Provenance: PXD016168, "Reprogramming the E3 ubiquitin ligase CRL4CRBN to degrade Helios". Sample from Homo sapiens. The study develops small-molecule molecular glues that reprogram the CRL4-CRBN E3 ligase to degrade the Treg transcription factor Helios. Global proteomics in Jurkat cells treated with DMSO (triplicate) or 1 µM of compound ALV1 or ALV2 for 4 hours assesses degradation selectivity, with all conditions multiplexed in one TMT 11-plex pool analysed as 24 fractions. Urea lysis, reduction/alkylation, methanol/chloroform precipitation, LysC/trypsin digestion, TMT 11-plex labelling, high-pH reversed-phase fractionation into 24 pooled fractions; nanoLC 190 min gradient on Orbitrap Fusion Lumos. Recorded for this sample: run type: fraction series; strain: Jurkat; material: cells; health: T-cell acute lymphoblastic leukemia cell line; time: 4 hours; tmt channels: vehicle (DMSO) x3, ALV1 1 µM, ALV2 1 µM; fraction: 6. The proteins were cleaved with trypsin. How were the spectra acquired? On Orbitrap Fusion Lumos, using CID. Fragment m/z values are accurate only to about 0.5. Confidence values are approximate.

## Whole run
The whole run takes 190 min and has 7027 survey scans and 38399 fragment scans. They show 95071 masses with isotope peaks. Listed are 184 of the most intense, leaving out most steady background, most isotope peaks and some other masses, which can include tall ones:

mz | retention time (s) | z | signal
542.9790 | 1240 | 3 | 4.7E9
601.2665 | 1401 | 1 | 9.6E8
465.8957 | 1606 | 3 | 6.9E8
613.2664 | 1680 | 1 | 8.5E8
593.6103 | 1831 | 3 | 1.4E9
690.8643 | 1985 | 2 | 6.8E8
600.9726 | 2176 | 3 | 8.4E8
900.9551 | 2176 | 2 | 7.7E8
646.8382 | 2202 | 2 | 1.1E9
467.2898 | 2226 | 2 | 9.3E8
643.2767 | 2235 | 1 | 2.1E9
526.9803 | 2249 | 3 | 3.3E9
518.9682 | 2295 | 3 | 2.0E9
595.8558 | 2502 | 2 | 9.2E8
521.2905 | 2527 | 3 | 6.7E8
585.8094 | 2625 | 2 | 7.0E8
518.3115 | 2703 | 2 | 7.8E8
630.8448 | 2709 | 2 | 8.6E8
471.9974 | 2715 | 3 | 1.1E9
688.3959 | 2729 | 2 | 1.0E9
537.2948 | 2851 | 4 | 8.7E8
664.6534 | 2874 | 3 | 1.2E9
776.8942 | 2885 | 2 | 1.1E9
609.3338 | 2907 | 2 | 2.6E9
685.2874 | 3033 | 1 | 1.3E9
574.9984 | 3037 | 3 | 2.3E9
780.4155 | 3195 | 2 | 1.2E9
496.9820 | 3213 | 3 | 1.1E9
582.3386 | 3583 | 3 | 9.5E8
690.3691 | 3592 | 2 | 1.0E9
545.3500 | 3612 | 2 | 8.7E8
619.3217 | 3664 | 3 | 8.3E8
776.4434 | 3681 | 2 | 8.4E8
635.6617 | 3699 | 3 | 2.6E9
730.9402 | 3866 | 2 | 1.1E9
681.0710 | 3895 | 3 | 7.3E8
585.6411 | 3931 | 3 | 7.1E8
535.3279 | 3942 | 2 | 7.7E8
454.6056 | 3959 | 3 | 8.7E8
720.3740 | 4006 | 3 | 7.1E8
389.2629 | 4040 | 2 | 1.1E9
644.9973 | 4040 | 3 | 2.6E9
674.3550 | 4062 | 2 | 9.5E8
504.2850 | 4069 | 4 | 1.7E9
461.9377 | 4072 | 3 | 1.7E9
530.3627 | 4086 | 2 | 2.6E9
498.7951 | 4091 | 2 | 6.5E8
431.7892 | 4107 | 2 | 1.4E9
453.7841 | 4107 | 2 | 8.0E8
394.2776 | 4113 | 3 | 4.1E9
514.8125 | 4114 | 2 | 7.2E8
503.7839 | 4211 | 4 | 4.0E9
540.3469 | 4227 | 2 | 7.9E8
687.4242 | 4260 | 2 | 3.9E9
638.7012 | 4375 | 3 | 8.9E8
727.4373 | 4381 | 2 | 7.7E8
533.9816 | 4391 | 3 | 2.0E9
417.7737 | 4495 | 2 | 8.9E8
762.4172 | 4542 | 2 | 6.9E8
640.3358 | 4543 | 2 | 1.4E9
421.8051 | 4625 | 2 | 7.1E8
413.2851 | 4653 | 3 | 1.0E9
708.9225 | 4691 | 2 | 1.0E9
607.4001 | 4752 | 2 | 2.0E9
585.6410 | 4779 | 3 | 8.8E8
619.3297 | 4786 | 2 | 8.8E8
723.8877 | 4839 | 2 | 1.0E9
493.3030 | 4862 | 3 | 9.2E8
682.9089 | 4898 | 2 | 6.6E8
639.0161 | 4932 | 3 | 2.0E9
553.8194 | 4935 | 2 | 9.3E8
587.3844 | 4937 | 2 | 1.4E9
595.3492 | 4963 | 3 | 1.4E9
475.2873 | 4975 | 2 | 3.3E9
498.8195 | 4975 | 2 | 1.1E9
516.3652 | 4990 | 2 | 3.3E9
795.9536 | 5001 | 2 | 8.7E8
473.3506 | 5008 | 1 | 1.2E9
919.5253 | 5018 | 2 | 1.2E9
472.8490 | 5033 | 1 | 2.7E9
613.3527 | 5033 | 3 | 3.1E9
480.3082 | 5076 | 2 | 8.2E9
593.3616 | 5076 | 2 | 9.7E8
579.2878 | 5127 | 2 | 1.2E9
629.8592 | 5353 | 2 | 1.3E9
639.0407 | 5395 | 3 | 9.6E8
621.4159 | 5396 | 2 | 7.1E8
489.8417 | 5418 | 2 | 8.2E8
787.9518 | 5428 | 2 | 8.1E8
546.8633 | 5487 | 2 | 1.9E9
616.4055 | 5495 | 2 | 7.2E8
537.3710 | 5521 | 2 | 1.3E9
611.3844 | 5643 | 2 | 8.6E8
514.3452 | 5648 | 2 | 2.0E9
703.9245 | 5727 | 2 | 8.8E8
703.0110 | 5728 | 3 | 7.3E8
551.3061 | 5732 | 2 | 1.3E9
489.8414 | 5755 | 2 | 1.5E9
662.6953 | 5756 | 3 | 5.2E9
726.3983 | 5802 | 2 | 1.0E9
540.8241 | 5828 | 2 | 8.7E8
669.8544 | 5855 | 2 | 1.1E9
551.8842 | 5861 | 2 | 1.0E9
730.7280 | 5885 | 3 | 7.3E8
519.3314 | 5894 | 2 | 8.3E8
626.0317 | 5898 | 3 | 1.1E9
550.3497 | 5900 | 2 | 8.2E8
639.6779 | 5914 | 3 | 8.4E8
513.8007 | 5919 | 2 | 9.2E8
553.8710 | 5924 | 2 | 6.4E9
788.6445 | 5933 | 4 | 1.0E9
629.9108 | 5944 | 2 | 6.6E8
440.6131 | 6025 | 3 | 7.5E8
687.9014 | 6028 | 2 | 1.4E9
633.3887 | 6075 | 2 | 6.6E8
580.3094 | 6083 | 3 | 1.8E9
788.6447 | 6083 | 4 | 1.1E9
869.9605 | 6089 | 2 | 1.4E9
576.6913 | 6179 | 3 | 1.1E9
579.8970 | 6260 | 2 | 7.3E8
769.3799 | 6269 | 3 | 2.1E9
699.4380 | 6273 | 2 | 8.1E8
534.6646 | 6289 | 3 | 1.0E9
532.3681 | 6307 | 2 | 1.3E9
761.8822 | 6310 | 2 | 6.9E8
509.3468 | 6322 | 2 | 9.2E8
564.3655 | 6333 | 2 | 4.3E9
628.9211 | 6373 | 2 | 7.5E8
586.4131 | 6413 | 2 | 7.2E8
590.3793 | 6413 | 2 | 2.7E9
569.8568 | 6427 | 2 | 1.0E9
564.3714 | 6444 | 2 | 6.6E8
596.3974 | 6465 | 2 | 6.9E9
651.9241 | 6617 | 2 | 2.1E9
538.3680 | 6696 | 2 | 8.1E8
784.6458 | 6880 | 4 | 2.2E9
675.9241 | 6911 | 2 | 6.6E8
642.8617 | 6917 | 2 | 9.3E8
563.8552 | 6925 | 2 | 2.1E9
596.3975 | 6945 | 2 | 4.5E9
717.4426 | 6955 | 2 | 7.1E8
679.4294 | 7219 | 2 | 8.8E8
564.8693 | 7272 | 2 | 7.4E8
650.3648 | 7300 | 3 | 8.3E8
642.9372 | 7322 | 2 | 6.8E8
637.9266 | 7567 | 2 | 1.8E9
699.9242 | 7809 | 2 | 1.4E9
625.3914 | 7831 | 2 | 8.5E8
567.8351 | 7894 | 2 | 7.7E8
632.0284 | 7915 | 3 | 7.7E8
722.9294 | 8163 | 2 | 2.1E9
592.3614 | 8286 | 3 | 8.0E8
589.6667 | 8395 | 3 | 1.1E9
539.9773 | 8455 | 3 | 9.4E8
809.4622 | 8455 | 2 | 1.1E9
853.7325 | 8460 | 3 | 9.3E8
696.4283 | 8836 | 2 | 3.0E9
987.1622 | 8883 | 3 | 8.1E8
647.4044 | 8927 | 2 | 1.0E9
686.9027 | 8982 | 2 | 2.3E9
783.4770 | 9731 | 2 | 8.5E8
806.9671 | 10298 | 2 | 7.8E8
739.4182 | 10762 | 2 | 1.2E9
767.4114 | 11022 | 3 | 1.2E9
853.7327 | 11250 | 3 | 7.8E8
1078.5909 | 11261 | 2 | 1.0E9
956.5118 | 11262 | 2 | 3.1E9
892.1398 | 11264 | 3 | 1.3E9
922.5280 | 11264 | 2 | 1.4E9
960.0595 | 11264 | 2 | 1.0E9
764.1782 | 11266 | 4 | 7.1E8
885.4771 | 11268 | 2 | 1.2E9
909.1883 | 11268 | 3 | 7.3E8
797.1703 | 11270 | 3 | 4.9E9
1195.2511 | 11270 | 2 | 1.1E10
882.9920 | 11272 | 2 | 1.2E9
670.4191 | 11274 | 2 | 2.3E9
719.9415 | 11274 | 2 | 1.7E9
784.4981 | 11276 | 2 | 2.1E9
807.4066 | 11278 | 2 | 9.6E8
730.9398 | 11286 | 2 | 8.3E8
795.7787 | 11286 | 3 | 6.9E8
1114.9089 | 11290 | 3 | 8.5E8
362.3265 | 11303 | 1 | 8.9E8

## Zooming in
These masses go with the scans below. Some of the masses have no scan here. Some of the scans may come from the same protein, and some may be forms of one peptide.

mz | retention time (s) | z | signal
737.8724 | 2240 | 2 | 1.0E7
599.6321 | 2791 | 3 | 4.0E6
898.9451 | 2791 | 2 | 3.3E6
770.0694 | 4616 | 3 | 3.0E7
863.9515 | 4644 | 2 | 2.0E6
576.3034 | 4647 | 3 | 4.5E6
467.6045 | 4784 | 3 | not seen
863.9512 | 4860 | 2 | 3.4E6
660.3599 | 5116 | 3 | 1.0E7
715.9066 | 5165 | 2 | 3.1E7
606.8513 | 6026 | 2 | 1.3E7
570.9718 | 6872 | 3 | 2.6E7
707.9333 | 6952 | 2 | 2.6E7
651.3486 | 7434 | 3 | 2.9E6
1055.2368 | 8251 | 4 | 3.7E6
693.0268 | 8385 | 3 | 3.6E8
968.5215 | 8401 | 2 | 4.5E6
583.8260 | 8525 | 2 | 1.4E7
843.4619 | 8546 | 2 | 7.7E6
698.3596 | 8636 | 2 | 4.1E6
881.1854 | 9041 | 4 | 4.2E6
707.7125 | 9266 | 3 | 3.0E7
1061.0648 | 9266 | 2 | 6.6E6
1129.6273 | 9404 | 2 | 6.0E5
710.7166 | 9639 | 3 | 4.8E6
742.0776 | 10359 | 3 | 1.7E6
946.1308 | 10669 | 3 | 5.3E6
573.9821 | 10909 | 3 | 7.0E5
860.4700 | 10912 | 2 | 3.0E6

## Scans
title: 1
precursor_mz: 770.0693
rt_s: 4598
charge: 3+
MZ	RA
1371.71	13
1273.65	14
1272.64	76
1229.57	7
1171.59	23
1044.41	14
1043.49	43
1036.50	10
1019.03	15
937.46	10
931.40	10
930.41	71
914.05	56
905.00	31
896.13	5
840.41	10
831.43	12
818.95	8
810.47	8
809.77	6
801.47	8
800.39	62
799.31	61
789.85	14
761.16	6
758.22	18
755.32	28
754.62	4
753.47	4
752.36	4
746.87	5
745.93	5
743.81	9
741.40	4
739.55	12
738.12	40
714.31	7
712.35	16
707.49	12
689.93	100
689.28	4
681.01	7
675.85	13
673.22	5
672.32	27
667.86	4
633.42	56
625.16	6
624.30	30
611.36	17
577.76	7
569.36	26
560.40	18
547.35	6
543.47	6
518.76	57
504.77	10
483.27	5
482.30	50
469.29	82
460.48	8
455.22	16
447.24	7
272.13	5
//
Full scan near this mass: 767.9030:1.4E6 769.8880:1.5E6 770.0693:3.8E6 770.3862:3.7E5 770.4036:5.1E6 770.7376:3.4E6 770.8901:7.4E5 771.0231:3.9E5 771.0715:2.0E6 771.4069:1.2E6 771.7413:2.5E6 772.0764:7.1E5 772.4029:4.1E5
Sequences that fit:
  (tmt)-QNAEQHVTQLMSTEPLPR (99%)
Peak annotations: y2 272.13, y4 482.30, y5 611.36, y6 712.35, y7 799.31, y8 930.41, y9 1043.49, y10 1171.59, y11 1272.64, y12 1371.71, y14++ 818.95, b3 543.47, b4 672.32, b5 800.39, b6 937.46, b6++ 469.29, b7 1036.50, b7++ 518.76, b8++ 569.36, b9++ 633.42, b10++ 689.93, b14++ 914.05, b16++ 1019.03, y13-H2O++ 745.93, b2-NH3 455.22, b9-H2O++ 624.30, b10-H2O++ 681.01, b12-H2O++ 789.85, b13-H2O++ 840.41, b14-H2O++ 905.00, b11++ or y13++ 755.32, y4 13C 483.27, b4 13C 673.22, b5 13C 801.47, y8 13C 931.40, y9 13C 1044.41, y11 13C 1273.65

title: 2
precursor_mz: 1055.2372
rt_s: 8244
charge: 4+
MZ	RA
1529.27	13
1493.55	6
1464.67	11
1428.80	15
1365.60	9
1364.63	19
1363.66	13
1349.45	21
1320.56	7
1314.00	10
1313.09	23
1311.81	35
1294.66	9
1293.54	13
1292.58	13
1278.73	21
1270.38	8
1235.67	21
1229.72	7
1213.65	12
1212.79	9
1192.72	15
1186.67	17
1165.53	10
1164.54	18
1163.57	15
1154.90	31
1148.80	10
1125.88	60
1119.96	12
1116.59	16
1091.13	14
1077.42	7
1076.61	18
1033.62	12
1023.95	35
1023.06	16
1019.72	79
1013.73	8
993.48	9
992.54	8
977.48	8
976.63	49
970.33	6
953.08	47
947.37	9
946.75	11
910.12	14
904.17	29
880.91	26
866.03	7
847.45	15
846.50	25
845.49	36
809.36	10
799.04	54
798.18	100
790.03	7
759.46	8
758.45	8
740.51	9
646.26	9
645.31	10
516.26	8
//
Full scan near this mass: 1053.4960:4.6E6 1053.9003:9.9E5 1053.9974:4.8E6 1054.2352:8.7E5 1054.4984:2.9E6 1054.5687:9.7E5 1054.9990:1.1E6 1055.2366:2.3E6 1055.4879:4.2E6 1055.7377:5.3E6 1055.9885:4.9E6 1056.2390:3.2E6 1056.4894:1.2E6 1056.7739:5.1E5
Sequences that fit:
  (tmt)-RPWRPEEAVEDPDEEDEDNTSEAENGFSLEEVLR (99%)
Peak annotations: y4 516.26, y5 645.31, y6 758.45, y7 845.49, y8 992.54, y10 1163.57, y11 1292.58, y18++ 1019.72, b11++ 798.18, b13++ 904.17, b17++ 1154.90, b18++ 1212.79, b20++ 1320.56, b10++ or y6-H2O 740.51, y12 or b21++ 1363.66, y11 13C 1293.54

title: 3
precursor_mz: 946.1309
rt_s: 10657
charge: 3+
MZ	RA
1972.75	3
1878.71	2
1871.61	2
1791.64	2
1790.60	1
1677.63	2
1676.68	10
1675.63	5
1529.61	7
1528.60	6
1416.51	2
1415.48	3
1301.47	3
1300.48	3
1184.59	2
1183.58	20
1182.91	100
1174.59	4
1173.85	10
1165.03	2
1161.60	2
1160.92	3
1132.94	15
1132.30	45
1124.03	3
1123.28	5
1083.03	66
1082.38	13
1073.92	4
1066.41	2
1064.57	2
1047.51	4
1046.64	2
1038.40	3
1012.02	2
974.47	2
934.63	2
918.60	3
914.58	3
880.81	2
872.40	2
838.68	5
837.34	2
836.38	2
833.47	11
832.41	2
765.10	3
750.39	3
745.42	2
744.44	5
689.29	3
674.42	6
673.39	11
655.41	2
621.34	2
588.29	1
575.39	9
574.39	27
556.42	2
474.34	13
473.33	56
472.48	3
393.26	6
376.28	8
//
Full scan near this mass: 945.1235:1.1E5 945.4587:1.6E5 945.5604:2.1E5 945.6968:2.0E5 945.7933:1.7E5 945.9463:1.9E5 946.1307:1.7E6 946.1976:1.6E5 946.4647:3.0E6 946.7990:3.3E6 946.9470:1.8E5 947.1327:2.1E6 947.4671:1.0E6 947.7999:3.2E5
Sequences that fit:
  (tmt)-YPMESDNSFDLFDSSQAVTPK(tmt) (99%)
Peak annotations: y1 376.28, y2 473.33, y3 574.39, y4 673.39, y5 744.44, y8 1046.64, y9 1161.60, b1 393.26, b3 621.34, b4 750.39, b5 837.34, b7 1066.41, b9 1300.48, b10 1415.48, b11 1528.60, b11++ 765.10, b12 1675.63, b17++ 1082.38, b18++ 1132.30, b19++ 1182.91, y3-H2O 556.42, y13-H2O++ 833.47, y19-H2O++ 1165.03, y19++ or b19-H2O++ 1173.85, y2 13C 474.34, y3 13C 575.39, y4 13C 674.42, y5 13C 745.42, b9 13C 1301.47, b10 13C 1416.51

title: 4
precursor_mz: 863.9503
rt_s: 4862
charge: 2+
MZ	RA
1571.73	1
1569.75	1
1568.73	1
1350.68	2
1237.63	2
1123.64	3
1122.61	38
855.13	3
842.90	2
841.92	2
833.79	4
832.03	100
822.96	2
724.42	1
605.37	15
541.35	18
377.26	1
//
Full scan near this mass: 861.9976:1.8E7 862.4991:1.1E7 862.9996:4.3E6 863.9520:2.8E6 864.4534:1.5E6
Sequences that fit:
  (tmt)-M(ox)LDPGLMTC(cam)SK(tmt) (99%)
Peak annotations: y4 724.42, y8 1122.61, y9 1237.63, y10 1350.68, b1 377.26, b3 605.37, p-H2O++ 855.13, y8 13C 1123.64

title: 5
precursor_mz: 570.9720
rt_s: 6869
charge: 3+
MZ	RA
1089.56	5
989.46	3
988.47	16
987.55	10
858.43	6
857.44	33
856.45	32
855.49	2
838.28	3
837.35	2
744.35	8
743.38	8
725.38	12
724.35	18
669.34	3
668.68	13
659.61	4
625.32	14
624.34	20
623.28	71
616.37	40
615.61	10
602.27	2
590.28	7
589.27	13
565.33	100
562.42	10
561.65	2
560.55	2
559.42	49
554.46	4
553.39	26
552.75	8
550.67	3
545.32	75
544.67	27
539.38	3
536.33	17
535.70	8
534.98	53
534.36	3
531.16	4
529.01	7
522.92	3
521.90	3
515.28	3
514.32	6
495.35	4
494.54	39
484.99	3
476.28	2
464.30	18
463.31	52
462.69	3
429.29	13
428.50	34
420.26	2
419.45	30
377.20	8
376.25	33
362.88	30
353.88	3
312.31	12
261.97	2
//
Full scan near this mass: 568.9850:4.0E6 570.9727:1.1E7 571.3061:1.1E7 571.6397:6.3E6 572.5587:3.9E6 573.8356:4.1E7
Sequences that fit:
  (tmt)-MLDPGLMTC(cam)SK(tmt) (99%)
Peak annotations: y1 376.25, y2 463.31, y3 623.28, y3++ 312.31, y4 724.35, y4++ 362.88, y5 855.49, b3 589.27, b5 743.38, b6 856.45, b7 987.55, b7++ 494.54, b8++ 544.67, b10++ 668.68, y5-H2O 837.35, b8-H2O++ 535.70, y5++ or b6++ 428.50, p-H2O+++ 565.33, y1 13C 377.20, y2 13C 464.30, y3 13C 624.34

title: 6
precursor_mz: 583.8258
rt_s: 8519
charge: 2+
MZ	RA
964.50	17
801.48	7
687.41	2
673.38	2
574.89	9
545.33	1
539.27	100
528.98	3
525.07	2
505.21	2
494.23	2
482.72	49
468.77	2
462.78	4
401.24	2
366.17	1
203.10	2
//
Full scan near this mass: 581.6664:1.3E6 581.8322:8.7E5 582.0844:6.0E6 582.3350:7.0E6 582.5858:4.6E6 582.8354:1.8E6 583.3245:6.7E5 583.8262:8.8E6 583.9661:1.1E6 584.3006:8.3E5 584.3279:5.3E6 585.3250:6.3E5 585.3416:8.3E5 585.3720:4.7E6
Sequences that fit:
  (tmt)-MALQQYLA (90%)
Peak annotations: y2 203.10, y3 366.17, y4 494.23, b3 545.33, b4 673.38, b5 801.48, b6 964.50, p-H2O++ 574.89

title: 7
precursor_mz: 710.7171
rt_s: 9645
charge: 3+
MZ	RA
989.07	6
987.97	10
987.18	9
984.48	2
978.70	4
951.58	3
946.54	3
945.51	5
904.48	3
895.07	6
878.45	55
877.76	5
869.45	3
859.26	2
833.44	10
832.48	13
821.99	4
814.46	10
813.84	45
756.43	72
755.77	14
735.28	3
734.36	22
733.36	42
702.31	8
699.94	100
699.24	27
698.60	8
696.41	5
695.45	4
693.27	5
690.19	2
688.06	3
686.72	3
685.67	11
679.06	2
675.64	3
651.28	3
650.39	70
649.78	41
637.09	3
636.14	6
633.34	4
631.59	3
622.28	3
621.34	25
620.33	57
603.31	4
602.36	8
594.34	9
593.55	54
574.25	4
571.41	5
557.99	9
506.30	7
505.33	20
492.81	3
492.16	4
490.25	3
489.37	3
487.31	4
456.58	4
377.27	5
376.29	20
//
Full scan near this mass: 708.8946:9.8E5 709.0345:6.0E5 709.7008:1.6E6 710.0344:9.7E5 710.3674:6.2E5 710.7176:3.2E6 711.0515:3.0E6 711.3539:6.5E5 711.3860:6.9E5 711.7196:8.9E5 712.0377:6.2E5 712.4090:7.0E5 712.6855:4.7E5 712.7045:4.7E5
Sequences that fit:
  (tmt)-MHEGDLAMALVLDEK(tmt) (99%)
Peak annotations: y1 376.29, y2 505.33, y3 620.33, y4 733.36, y5 832.48, y6 945.51, b8++ 557.99, b9++ 593.55, b10++ 649.78, b11++ 699.24, b12++ 755.77, b13++ 813.84, y2-H2O 487.31, y3-H2O 602.36, y5-H2O 814.46, y1 13C 377.27, y2 13C 506.30, y3 13C 621.34, y4 13C 734.36, y6 13C 946.54

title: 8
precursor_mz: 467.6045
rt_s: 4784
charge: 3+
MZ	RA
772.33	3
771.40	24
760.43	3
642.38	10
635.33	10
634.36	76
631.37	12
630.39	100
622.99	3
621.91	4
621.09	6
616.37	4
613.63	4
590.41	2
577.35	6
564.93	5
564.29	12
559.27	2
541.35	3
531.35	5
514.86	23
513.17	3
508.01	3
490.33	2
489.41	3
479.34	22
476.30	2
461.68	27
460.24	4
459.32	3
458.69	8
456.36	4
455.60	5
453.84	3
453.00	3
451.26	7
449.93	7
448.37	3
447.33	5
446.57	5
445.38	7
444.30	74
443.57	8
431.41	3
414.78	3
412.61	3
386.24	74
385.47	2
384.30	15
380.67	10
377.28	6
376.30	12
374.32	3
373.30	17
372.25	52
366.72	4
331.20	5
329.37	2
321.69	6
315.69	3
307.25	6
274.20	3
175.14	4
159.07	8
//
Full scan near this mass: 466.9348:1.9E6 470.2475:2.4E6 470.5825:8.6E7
Sequences that fit:
  (tmt)-VFTGHWAVVR (99%)
Peak annotations: y1 175.14, y2 274.20, y3 373.30, y4 444.30, y5 630.39, y5++ 315.69, y6++ 384.30, b1 329.37, b2 476.30, b3 577.35, b4 634.36, b5 771.40, b5++ 386.24, b6++ 479.34, b7++ 514.86, b8++ 564.29, b4-H2O 616.37, p-H2O+++ 461.68, W immonium 159.07, y3 13C 374.32, y4 13C 445.38, y5 13C 631.37, b4 13C 635.33, b5 13C 772.33

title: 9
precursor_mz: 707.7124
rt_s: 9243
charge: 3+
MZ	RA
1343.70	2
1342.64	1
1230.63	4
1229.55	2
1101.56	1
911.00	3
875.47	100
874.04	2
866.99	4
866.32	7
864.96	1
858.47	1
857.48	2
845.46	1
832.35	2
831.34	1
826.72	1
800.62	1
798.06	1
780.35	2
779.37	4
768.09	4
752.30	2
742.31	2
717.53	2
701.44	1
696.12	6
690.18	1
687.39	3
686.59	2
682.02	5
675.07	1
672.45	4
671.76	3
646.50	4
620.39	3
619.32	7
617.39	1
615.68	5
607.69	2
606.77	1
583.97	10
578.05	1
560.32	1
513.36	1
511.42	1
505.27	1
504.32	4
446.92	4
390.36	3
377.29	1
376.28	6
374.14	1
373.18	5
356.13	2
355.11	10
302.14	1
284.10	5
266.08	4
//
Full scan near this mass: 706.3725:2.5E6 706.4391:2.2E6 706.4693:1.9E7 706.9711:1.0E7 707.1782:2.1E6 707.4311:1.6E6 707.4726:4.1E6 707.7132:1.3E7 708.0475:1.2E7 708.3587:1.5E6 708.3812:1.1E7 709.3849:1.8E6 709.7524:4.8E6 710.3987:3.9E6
Sequences that fit:
  (ac)-GTTAPGPIHLLELC(cam)DQK(tmt) (99%)
Peak annotations: y1 376.28, y2 504.32, y3 619.32, y4 779.37, y4++ 390.36, y5++ 446.92, y13++ 875.47, y13+++ 583.97, b4 373.18, b12 1229.55, b13++ 671.76, y8-NH3 1230.63, b3-H2O 284.10, b4-H2O 355.11, b4-H2O 13C 356.13, b4 13C 374.14, y1 13C 377.29, y2 13C 505.27, y3 13C 620.39, y4 13C 780.35

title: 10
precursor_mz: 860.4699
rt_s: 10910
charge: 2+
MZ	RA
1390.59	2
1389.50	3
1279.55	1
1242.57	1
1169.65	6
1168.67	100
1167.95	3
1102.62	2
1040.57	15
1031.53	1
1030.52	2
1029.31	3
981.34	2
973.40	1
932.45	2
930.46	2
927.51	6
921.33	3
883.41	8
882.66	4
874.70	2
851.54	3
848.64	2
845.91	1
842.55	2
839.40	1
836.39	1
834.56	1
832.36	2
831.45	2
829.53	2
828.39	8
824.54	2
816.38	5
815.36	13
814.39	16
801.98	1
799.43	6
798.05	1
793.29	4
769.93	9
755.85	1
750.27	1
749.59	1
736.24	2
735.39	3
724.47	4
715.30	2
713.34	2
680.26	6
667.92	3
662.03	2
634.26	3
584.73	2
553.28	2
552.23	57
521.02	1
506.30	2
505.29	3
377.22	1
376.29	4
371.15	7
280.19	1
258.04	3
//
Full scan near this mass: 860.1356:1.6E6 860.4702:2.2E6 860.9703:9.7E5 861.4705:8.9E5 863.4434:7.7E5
Sequences that fit:
  (tmt)-AQLSGLQLQPC(cam)LY (85%)
Peak annotations: y4 552.23, y5 680.26, y6 793.29, y7 921.33, b6 799.43, b7 927.51, b8 1040.57, b9 1168.67, p-H2O++ 851.54, y4 13C 553.28, b9 13C 1169.65

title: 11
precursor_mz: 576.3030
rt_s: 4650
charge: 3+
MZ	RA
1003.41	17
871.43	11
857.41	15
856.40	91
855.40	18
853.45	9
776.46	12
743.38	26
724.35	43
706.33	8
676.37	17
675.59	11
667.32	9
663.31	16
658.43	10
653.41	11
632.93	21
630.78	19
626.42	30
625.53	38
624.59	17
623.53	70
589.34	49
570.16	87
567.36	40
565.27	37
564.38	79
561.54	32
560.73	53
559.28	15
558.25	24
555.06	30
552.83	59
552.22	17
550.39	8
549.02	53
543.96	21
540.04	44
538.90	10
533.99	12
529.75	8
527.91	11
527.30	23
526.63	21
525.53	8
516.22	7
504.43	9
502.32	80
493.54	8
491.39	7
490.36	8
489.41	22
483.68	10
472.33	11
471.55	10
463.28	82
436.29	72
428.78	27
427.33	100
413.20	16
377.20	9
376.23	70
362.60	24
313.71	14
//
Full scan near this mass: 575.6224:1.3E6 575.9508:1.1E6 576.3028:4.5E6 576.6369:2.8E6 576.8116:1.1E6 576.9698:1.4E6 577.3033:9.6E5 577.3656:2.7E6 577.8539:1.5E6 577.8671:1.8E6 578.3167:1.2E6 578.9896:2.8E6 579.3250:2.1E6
Relative to scan 5, the neutral mass is about 15.99 Da heavier. The peaks in common include scan 5's b3, b5, b6, y1, y2 and y4. Moved by the same mass, divided by the ion's charge: scan 5's b7 to 1003.41, b7++ to 502.32, b8++ to 552.83, b10++ to 676.37, y5 to 871.43.
Sequences that fit:
  (tmt)-MLDPGLM(ox)TC(cam)SK(tmt) (99%)
Peak annotations: y1 376.23, y2 463.28, y4 724.35, y5 871.43, y5++ 436.29, b3 589.34, b5 743.38, b6 856.40, b6++ 428.78, b7 1003.41, b7++ 502.32, b8++ 552.83, b9++ 632.93, b10++ 676.37, y4-H2O 706.33, b8-H2O++ 543.96, b10-H2O++ 667.32, y1 13C 377.20, b6 13C 857.41

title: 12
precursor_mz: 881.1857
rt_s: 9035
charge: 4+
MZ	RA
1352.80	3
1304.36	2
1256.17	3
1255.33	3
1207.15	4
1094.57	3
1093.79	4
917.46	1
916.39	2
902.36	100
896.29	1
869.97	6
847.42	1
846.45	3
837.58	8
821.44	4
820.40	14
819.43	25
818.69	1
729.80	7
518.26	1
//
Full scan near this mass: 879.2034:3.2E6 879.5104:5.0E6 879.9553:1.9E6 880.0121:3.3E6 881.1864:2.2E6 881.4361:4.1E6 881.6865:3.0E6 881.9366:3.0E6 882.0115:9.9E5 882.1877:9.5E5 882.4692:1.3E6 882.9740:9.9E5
Sequences that fit:
  (tmt)-NQM(ox)AEPPPPEPPAGPSEVEQQLQAEAEHLR (60%)
Peak annotations: y20++ 1093.79, y23++ 1255.33, b5 819.43, b6 916.39, b5 13C 820.40, b6 13C 917.46

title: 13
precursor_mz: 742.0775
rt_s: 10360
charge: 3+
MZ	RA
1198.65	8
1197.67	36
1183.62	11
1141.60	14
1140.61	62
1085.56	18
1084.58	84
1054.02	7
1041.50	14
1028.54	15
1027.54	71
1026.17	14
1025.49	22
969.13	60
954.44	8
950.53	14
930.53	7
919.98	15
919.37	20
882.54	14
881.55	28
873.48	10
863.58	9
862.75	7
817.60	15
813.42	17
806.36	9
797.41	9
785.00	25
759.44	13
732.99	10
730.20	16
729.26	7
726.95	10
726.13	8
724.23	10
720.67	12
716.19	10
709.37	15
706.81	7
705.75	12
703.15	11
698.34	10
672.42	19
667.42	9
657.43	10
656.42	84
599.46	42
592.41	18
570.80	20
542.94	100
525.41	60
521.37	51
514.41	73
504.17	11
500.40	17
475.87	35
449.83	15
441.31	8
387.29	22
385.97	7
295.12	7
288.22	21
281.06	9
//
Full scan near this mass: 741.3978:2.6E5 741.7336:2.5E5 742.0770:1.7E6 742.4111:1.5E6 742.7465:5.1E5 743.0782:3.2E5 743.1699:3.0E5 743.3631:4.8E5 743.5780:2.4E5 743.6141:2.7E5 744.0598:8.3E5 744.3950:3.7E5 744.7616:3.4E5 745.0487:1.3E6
Sequences that fit:
  (tmt)-IAELPQC(cam)VGPGNC(cam)VLVLR (99%)
Peak annotations: y2 288.22, y3 387.29, y4 500.40, y5 599.46, y6 759.44, y7 873.48, y8 930.53, y9 1027.54, y9++ 514.41, y10 1084.58, y10++ 542.94, y11 1183.62, y11++ 592.41, y12++ 672.42, y14++ 785.00, b4 656.42, b6 881.55, b6++ 441.31, b7 1041.50, b7++ 521.37, b8 1140.61, b9 1197.67, b13++ 813.42, b14++ 862.75, b15++ 919.37, b16++ 969.13, b17++ 1025.49, b3-H2O 525.41, b6-H2O 863.58, b11-H2O++ 667.42, b4 13C 657.43, b6 13C 882.54, y9 13C 1028.54, y10 13C 1085.56, b8 13C 1141.60, b9 13C 1198.65

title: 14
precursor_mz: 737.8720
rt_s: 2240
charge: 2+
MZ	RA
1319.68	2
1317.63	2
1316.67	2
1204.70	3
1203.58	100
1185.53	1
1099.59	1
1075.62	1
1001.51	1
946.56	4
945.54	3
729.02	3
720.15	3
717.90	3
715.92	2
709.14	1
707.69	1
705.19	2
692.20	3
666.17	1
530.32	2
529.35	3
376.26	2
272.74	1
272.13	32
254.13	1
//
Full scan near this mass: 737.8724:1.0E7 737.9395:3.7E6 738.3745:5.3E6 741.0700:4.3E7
Sequences that fit:
  (tmt)-YSGSTYLSDPR (60%)
Peak annotations: y2 272.13, b7 1001.51, b9 1203.58, b9-H2O 1185.53, p-H2O++ 729.02, b9 13C 1204.70

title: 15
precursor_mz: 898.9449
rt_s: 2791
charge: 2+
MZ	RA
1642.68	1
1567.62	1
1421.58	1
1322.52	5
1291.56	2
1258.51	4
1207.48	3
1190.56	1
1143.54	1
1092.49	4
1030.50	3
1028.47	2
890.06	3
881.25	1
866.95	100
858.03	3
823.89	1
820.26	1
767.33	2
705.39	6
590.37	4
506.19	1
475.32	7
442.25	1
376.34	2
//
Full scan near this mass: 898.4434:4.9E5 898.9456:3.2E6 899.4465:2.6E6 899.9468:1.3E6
Sequences that fit:
  (tmt)-M(ox)ETC(cam)PLDDDVK(tmt) (99%)
Peak annotations: y1 376.34, y2 475.32, y3 590.37, y4 705.39, y7 1030.50, y9 1291.56, b2 506.19, b4 767.33, b7 1092.49, b8 1207.48, b9 1322.52, b10 1421.58, p-H2O++ 890.06

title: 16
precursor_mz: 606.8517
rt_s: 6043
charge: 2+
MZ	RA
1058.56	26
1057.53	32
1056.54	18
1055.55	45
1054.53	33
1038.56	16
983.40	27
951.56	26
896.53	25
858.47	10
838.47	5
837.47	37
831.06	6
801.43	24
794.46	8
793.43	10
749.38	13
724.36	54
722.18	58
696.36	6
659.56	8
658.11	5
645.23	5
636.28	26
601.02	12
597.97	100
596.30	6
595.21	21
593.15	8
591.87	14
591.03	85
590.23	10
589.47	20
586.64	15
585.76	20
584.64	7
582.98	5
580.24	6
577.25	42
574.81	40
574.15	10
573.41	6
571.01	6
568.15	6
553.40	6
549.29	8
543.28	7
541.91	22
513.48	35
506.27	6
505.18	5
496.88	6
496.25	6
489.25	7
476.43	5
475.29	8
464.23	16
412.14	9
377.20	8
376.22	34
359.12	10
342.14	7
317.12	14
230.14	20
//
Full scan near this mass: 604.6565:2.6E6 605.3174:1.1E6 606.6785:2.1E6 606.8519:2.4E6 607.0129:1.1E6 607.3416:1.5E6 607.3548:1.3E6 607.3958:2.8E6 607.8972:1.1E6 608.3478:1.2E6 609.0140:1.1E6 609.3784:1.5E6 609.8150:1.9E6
Sequences that fit:
  (tmt)-SFIFINSR (99%)
Peak annotations: y3 376.22, y4 489.25, y5 636.28, y6 749.38, y7 896.53, b1 317.12, b2 464.23, b3 577.25, b4 724.36, b5 837.47, b6 951.56, b7 1038.56, y3-NH3 359.12, a3 549.29, a4 696.36, p-H2O++ 597.97, y3 13C 377.20, b5 13C 838.47

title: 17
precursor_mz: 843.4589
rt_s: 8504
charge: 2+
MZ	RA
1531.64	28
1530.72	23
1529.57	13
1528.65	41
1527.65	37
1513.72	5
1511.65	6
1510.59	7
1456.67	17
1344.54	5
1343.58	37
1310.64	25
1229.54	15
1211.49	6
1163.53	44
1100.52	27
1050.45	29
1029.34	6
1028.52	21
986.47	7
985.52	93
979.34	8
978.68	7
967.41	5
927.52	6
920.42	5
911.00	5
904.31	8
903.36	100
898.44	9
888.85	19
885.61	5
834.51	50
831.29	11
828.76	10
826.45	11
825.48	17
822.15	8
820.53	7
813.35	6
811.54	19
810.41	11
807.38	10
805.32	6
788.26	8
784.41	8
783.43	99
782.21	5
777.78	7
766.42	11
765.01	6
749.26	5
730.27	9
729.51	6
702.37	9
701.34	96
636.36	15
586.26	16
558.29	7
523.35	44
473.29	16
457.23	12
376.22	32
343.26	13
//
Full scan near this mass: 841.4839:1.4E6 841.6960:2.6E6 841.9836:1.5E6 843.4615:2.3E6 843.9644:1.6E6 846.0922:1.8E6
Sequences that fit:
  (tmt)-LNEDSDFIFK(tmt) (99%)
Peak annotations: y1 376.22, y2 523.35, y3 636.36, y4 783.43, y5 898.44, y6 985.52, y7 1100.52, y8 1229.54, y9 1343.58, b1 343.26, b2 457.23, b3 586.26, b4 701.34, b5 788.26, b6 903.36, b7 1050.45, b8 1163.53, b9 1310.64, y4-NH3 766.42, y6-H2O 967.41, y8-H2O 1211.49, a3 558.29, p-H2O++ 834.51, b4 13C 702.37, y4 13C 784.41, b6 13C 904.31, y6 13C 986.47, y9 13C 1344.54

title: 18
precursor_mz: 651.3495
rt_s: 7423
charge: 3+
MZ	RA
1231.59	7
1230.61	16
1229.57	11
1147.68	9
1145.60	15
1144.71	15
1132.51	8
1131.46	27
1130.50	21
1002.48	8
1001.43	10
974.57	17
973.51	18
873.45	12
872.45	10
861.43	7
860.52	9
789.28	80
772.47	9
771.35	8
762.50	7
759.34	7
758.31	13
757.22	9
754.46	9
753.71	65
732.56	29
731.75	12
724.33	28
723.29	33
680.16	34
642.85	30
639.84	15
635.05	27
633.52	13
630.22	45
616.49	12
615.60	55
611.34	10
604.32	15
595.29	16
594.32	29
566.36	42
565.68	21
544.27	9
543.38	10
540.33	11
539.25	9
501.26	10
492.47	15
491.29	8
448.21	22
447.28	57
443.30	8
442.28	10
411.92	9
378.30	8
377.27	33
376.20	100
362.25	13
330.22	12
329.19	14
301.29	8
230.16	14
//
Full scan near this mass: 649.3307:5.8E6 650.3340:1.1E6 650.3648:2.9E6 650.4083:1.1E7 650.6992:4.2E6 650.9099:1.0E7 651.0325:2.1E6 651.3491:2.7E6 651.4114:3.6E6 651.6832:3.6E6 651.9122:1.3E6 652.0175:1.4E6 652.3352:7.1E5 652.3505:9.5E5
Sequences that fit:
  (tmt)-LEGELTEEVEM(ox)AK(tmt) (99%)
Peak annotations: y1 376.20, y2 447.28, y3 594.32, y4 723.29, y4++ 362.25, y5++ 411.92, b5 771.35, b6 872.45, b7 1001.43, b8 1130.50, b8++ 565.68, b9 1229.57, b9++ 615.60, b10++ 680.16, b11++ 753.71, b12++ 789.28, a3 or b7++ 501.26, y1 13C 377.27, y2 13C 448.21, b7 13C 1002.48

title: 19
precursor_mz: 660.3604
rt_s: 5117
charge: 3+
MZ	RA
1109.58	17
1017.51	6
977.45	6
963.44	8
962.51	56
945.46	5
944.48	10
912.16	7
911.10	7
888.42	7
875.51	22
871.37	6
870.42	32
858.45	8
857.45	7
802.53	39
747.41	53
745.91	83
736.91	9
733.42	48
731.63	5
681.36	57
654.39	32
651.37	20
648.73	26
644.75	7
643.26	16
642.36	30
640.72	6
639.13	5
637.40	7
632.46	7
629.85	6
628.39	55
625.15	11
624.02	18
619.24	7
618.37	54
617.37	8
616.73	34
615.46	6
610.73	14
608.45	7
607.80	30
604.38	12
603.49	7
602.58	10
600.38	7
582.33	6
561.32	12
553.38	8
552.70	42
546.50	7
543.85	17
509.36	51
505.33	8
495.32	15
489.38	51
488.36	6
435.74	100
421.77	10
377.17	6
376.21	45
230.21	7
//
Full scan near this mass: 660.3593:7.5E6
Sequences that fit:
  (tmt)-FQVEHFSQEELK(tmt) (99%)
Peak annotations: y1 376.21, y2 489.38, y3 618.37, y4 747.41, y5 875.51, y6 962.51, y7 1109.58, y8++ 624.02, b2 505.33, b3 604.38, b4 733.42, b5 870.42, b5++ 435.74, b6 1017.51, b6++ 509.36, b7++ 552.70, b8++ 616.73, b9++ 681.36, b10++ 745.91, b11++ 802.53, y3-H2O 600.38, y5-H2O 857.45, y5-NH3 858.45, y6-H2O 944.48, b7-H2O++ 543.85, b8-H2O++ 607.80, b10-H2O++ 736.91, p-H2O+++ 654.39, y3 13C 619.24, b5 13C 871.37, y6 13C 963.44

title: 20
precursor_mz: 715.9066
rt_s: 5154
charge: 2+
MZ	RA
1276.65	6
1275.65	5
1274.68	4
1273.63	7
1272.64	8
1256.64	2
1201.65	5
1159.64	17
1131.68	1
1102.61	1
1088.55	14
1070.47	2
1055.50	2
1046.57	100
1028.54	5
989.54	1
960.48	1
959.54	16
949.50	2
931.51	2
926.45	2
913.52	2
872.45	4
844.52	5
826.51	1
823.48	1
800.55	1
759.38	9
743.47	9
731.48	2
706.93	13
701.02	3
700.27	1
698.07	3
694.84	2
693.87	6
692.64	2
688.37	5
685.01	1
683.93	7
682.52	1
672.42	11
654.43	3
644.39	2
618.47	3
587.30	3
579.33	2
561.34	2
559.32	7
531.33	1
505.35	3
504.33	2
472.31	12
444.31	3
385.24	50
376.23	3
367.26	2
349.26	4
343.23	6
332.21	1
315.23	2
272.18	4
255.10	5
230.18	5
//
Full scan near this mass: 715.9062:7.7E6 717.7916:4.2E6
Sequences that fit:
  (tmt)-LESIATSDIPR (99%)
Peak annotations: y2 272.18, y3 385.24, y5 587.30, y6 688.37, y7 759.38, y8 872.45, y9 959.54, y10 1088.55, b1 343.23, b2 472.31, b3 559.32, b4 672.42, b5 743.47, b6 844.52, b7 931.51, b8 1046.57, b9 1159.64, y2-NH3 255.10, b4-H2O 654.43, b6-H2O 826.51, b8-H2O 1028.54, a1 315.23, a2 444.31, a4 644.39, p-H2O++ 706.93, y9 13C 960.48

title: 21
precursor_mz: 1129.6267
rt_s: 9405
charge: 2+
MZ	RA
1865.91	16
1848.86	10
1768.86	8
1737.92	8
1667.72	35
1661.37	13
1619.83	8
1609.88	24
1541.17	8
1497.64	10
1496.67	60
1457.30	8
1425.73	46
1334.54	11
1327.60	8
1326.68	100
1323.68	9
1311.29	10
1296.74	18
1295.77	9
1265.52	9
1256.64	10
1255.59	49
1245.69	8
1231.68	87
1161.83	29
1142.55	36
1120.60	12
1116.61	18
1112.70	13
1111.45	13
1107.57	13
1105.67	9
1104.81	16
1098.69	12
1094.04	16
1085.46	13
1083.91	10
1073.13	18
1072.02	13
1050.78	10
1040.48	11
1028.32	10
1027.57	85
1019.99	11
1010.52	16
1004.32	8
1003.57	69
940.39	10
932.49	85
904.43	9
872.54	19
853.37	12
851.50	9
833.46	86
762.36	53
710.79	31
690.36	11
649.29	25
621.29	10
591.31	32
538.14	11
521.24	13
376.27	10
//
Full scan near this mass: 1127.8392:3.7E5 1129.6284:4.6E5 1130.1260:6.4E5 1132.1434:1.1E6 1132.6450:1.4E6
Sequences that fit:
  (tmt)-YQQLAVALDSSYVTNK(tmt) (99%)
Peak annotations: y1 376.27, y3 591.31, y4 690.36, y5 853.37, y6 940.39, y7 1027.57, y8 1142.55, y9 1255.59, y10 1326.68, y11 1425.73, y12 1496.67, y13 1609.88, y14 1737.92, b2 521.24, b3 649.29, b4 762.36, b5 833.46, b6 932.49, b7 1003.57, b8 1116.61, b9 1231.68, b13 1667.72, b14 1768.86, y7-NH3 1010.52, y15-NH3 1848.86, b8-H2O 1098.69, a3 621.29, a6 904.43, y15 or b15-NH3 1865.91, p-H2O++ 1120.60, y9 13C 1256.64, y10 13C 1327.60, y12 13C 1497.64

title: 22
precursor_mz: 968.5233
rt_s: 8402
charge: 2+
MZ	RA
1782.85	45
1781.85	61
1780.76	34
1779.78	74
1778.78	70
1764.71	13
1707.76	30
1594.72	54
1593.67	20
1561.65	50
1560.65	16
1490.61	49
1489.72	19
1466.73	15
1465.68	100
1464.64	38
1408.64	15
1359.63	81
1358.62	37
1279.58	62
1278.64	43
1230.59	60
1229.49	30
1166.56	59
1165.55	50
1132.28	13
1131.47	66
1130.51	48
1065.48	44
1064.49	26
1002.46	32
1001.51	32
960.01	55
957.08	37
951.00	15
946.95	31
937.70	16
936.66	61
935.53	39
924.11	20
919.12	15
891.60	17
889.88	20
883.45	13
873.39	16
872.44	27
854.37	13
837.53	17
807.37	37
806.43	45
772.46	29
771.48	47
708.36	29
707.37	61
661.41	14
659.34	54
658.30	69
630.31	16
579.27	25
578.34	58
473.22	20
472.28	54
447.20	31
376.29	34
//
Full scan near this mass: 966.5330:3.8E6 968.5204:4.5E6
Compared with scan 18, the neutral mass is about 15.99 Da lighter. Recurring here: that scan's b5, b6, b7, b8, b9, y1 and y2. Shifted by that mass: scan 18's y3 to 578.34, y4 to 707.37.
Sequences that fit:
  (tmt)-LEGELTEEVEMAK(tmt) (99%)
Peak annotations: y1 376.29, y2 447.20, y3 578.34, y4 707.37, y5 806.43, y6 935.53, y7 1064.49, y8 1165.55, y9 1278.64, y11 1464.64, y12 1593.67, b2 472.28, b4 658.30, b5 771.48, b6 872.44, b7 1001.51, b8 1130.51, b9 1229.49, b10 1358.62, b11 1489.72, b12 1560.65, b6-H2O 854.37, a4 630.31, b2 13C 473.22, y3 13C 579.27, y4 13C 708.36, b5 13C 772.46, b6 13C 873.39

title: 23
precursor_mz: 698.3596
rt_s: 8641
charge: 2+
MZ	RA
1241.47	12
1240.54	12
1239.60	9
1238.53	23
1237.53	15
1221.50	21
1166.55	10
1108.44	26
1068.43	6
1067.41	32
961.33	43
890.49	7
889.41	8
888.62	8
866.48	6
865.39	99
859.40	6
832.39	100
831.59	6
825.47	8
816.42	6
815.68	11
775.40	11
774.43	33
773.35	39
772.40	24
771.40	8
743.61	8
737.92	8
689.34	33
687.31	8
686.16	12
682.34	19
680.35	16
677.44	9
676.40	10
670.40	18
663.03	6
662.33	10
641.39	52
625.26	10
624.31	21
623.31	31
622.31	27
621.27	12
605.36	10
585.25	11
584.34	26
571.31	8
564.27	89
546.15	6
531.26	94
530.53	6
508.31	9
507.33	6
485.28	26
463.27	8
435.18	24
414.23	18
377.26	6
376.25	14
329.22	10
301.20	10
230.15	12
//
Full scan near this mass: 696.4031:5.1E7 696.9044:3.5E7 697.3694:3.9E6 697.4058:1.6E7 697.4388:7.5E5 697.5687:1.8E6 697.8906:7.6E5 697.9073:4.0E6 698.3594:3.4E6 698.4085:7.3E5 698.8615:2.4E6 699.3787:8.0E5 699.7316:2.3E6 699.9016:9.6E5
Sequences that fit:
  (tmt)-VSDWDEFLR (99%)
Peak annotations: y3 435.18, y4 564.27, y6 865.39, y8 1067.41, b1 329.22, b3 531.26, b5 832.39, b6 961.33, b7 1108.44, b8 1221.50, y4-H2O 546.15, a1 301.20, p-H2O++ 689.34, y6 13C 866.48, y8 13C 1068.43

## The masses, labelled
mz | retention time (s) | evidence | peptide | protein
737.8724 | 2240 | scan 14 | (tmt)-YSGSTYLSDPR (uncertain) | PMS1, if the peptide is right
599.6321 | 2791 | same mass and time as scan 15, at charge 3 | (tmt)-M(ox)ETC(cam)PLDDDVK(tmt) | UTRN
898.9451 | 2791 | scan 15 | (tmt)-M(ox)ETC(cam)PLDDDVK(tmt) | UTRN
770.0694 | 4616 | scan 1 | (tmt)-QNAEQHVTQLMSTEPLPR | INCENP
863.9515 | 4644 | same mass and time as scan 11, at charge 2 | (tmt)-MLDPGLM(ox)TC(cam)SK(tmt) | CEBPZ
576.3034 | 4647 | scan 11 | (tmt)-MLDPGLM(ox)TC(cam)SK(tmt) | CEBPZ
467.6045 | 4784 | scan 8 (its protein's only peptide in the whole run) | (tmt)-VFTGHWAVVR | EEPD1 (rests on one peptide)
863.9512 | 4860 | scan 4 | (tmt)-M(ox)LDPGLMTC(cam)SK(tmt) | CEBPZ
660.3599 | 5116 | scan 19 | (tmt)-FQVEHFSQEELK(tmt) | CDK5RAP2
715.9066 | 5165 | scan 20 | (tmt)-LESIATSDIPR | POLG
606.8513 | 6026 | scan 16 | (tmt)-SFIFINSR | PMS1
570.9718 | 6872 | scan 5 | (tmt)-MLDPGLMTC(cam)SK(tmt) | CEBPZ
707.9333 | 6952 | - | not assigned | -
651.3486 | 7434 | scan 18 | (tmt)-LEGELTEEVEM(ox)AK(tmt) | SMC1A
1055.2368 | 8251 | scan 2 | (tmt)-RPWRPEEAVEDPDEEDEDNTSEAENGFSLEEVLR | CEBPZ
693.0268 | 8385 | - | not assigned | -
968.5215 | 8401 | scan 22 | (tmt)-LEGELTEEVEMAK(tmt) | SMC1A
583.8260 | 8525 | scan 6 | (tmt)-MALQQYLA | ARMC8
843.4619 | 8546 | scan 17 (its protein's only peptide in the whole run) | (tmt)-LNEDSDFIFK(tmt) | MEF2A (rests on one peptide)
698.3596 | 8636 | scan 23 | (tmt)-VSDWDEFLR | SFMBT1
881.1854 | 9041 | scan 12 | (tmt)-NQM(ox)AEPPPPEPPAGPSEVEQQLQAEAEHLR (uncertain) | GOLGA2, if the peptide is right
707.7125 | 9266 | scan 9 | (ac)-GTTAPGPIHLLELC(cam)DQK(tmt) | INCENP
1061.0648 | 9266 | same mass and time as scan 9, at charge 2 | (ac)-GTTAPGPIHLLELC(cam)DQK(tmt) | INCENP
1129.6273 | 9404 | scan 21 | (tmt)-YQQLAVALDSSYVTNK(tmt) | GOLGA2
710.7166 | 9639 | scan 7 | (tmt)-MHEGDLAMALVLDEK(tmt) | CDK5RAP2
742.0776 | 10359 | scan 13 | (tmt)-IAELPQC(cam)VGPGNC(cam)VLVLR | SFMBT1
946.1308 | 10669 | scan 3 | (tmt)-YPMESDNSFDLFDSSQAVTPK(tmt) | CDK5RAP2
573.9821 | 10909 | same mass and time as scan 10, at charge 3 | (tmt)-AQLSGLQLQPC(cam)LY | RRP8
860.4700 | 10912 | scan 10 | (tmt)-AQLSGLQLQPC(cam)LY | RRP8

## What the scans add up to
- Scans 1 and 9: 2 peptides of Inner centromere protein (INCENP, Q9NQS7). These scans cover residues 2-18 and 177-194 of its 918 residues.
- Scans 2, 4, 5 and 11: 2 peptides of CCAAT/enhancer-binding protein zeta (CEBPZ, Q03701). These scans cover residues 14-47 and 552-562 of its 1054 residues.
- Scans 3, 7 and 19: 3 peptides of CDK5 regulatory subunit-associated protein 2 (CDK5RAP2, Q96SN8). These scans cover residues 205-219, 643-654 and 1659-1679 of its 1893 residues.
- Scans 13 and 23: 2 peptides of Scm-like with four MBT domains protein 1 (SFMBT1, Q9UHJ3). These scans cover residues 127-135 and 522-539 of its 866 residues.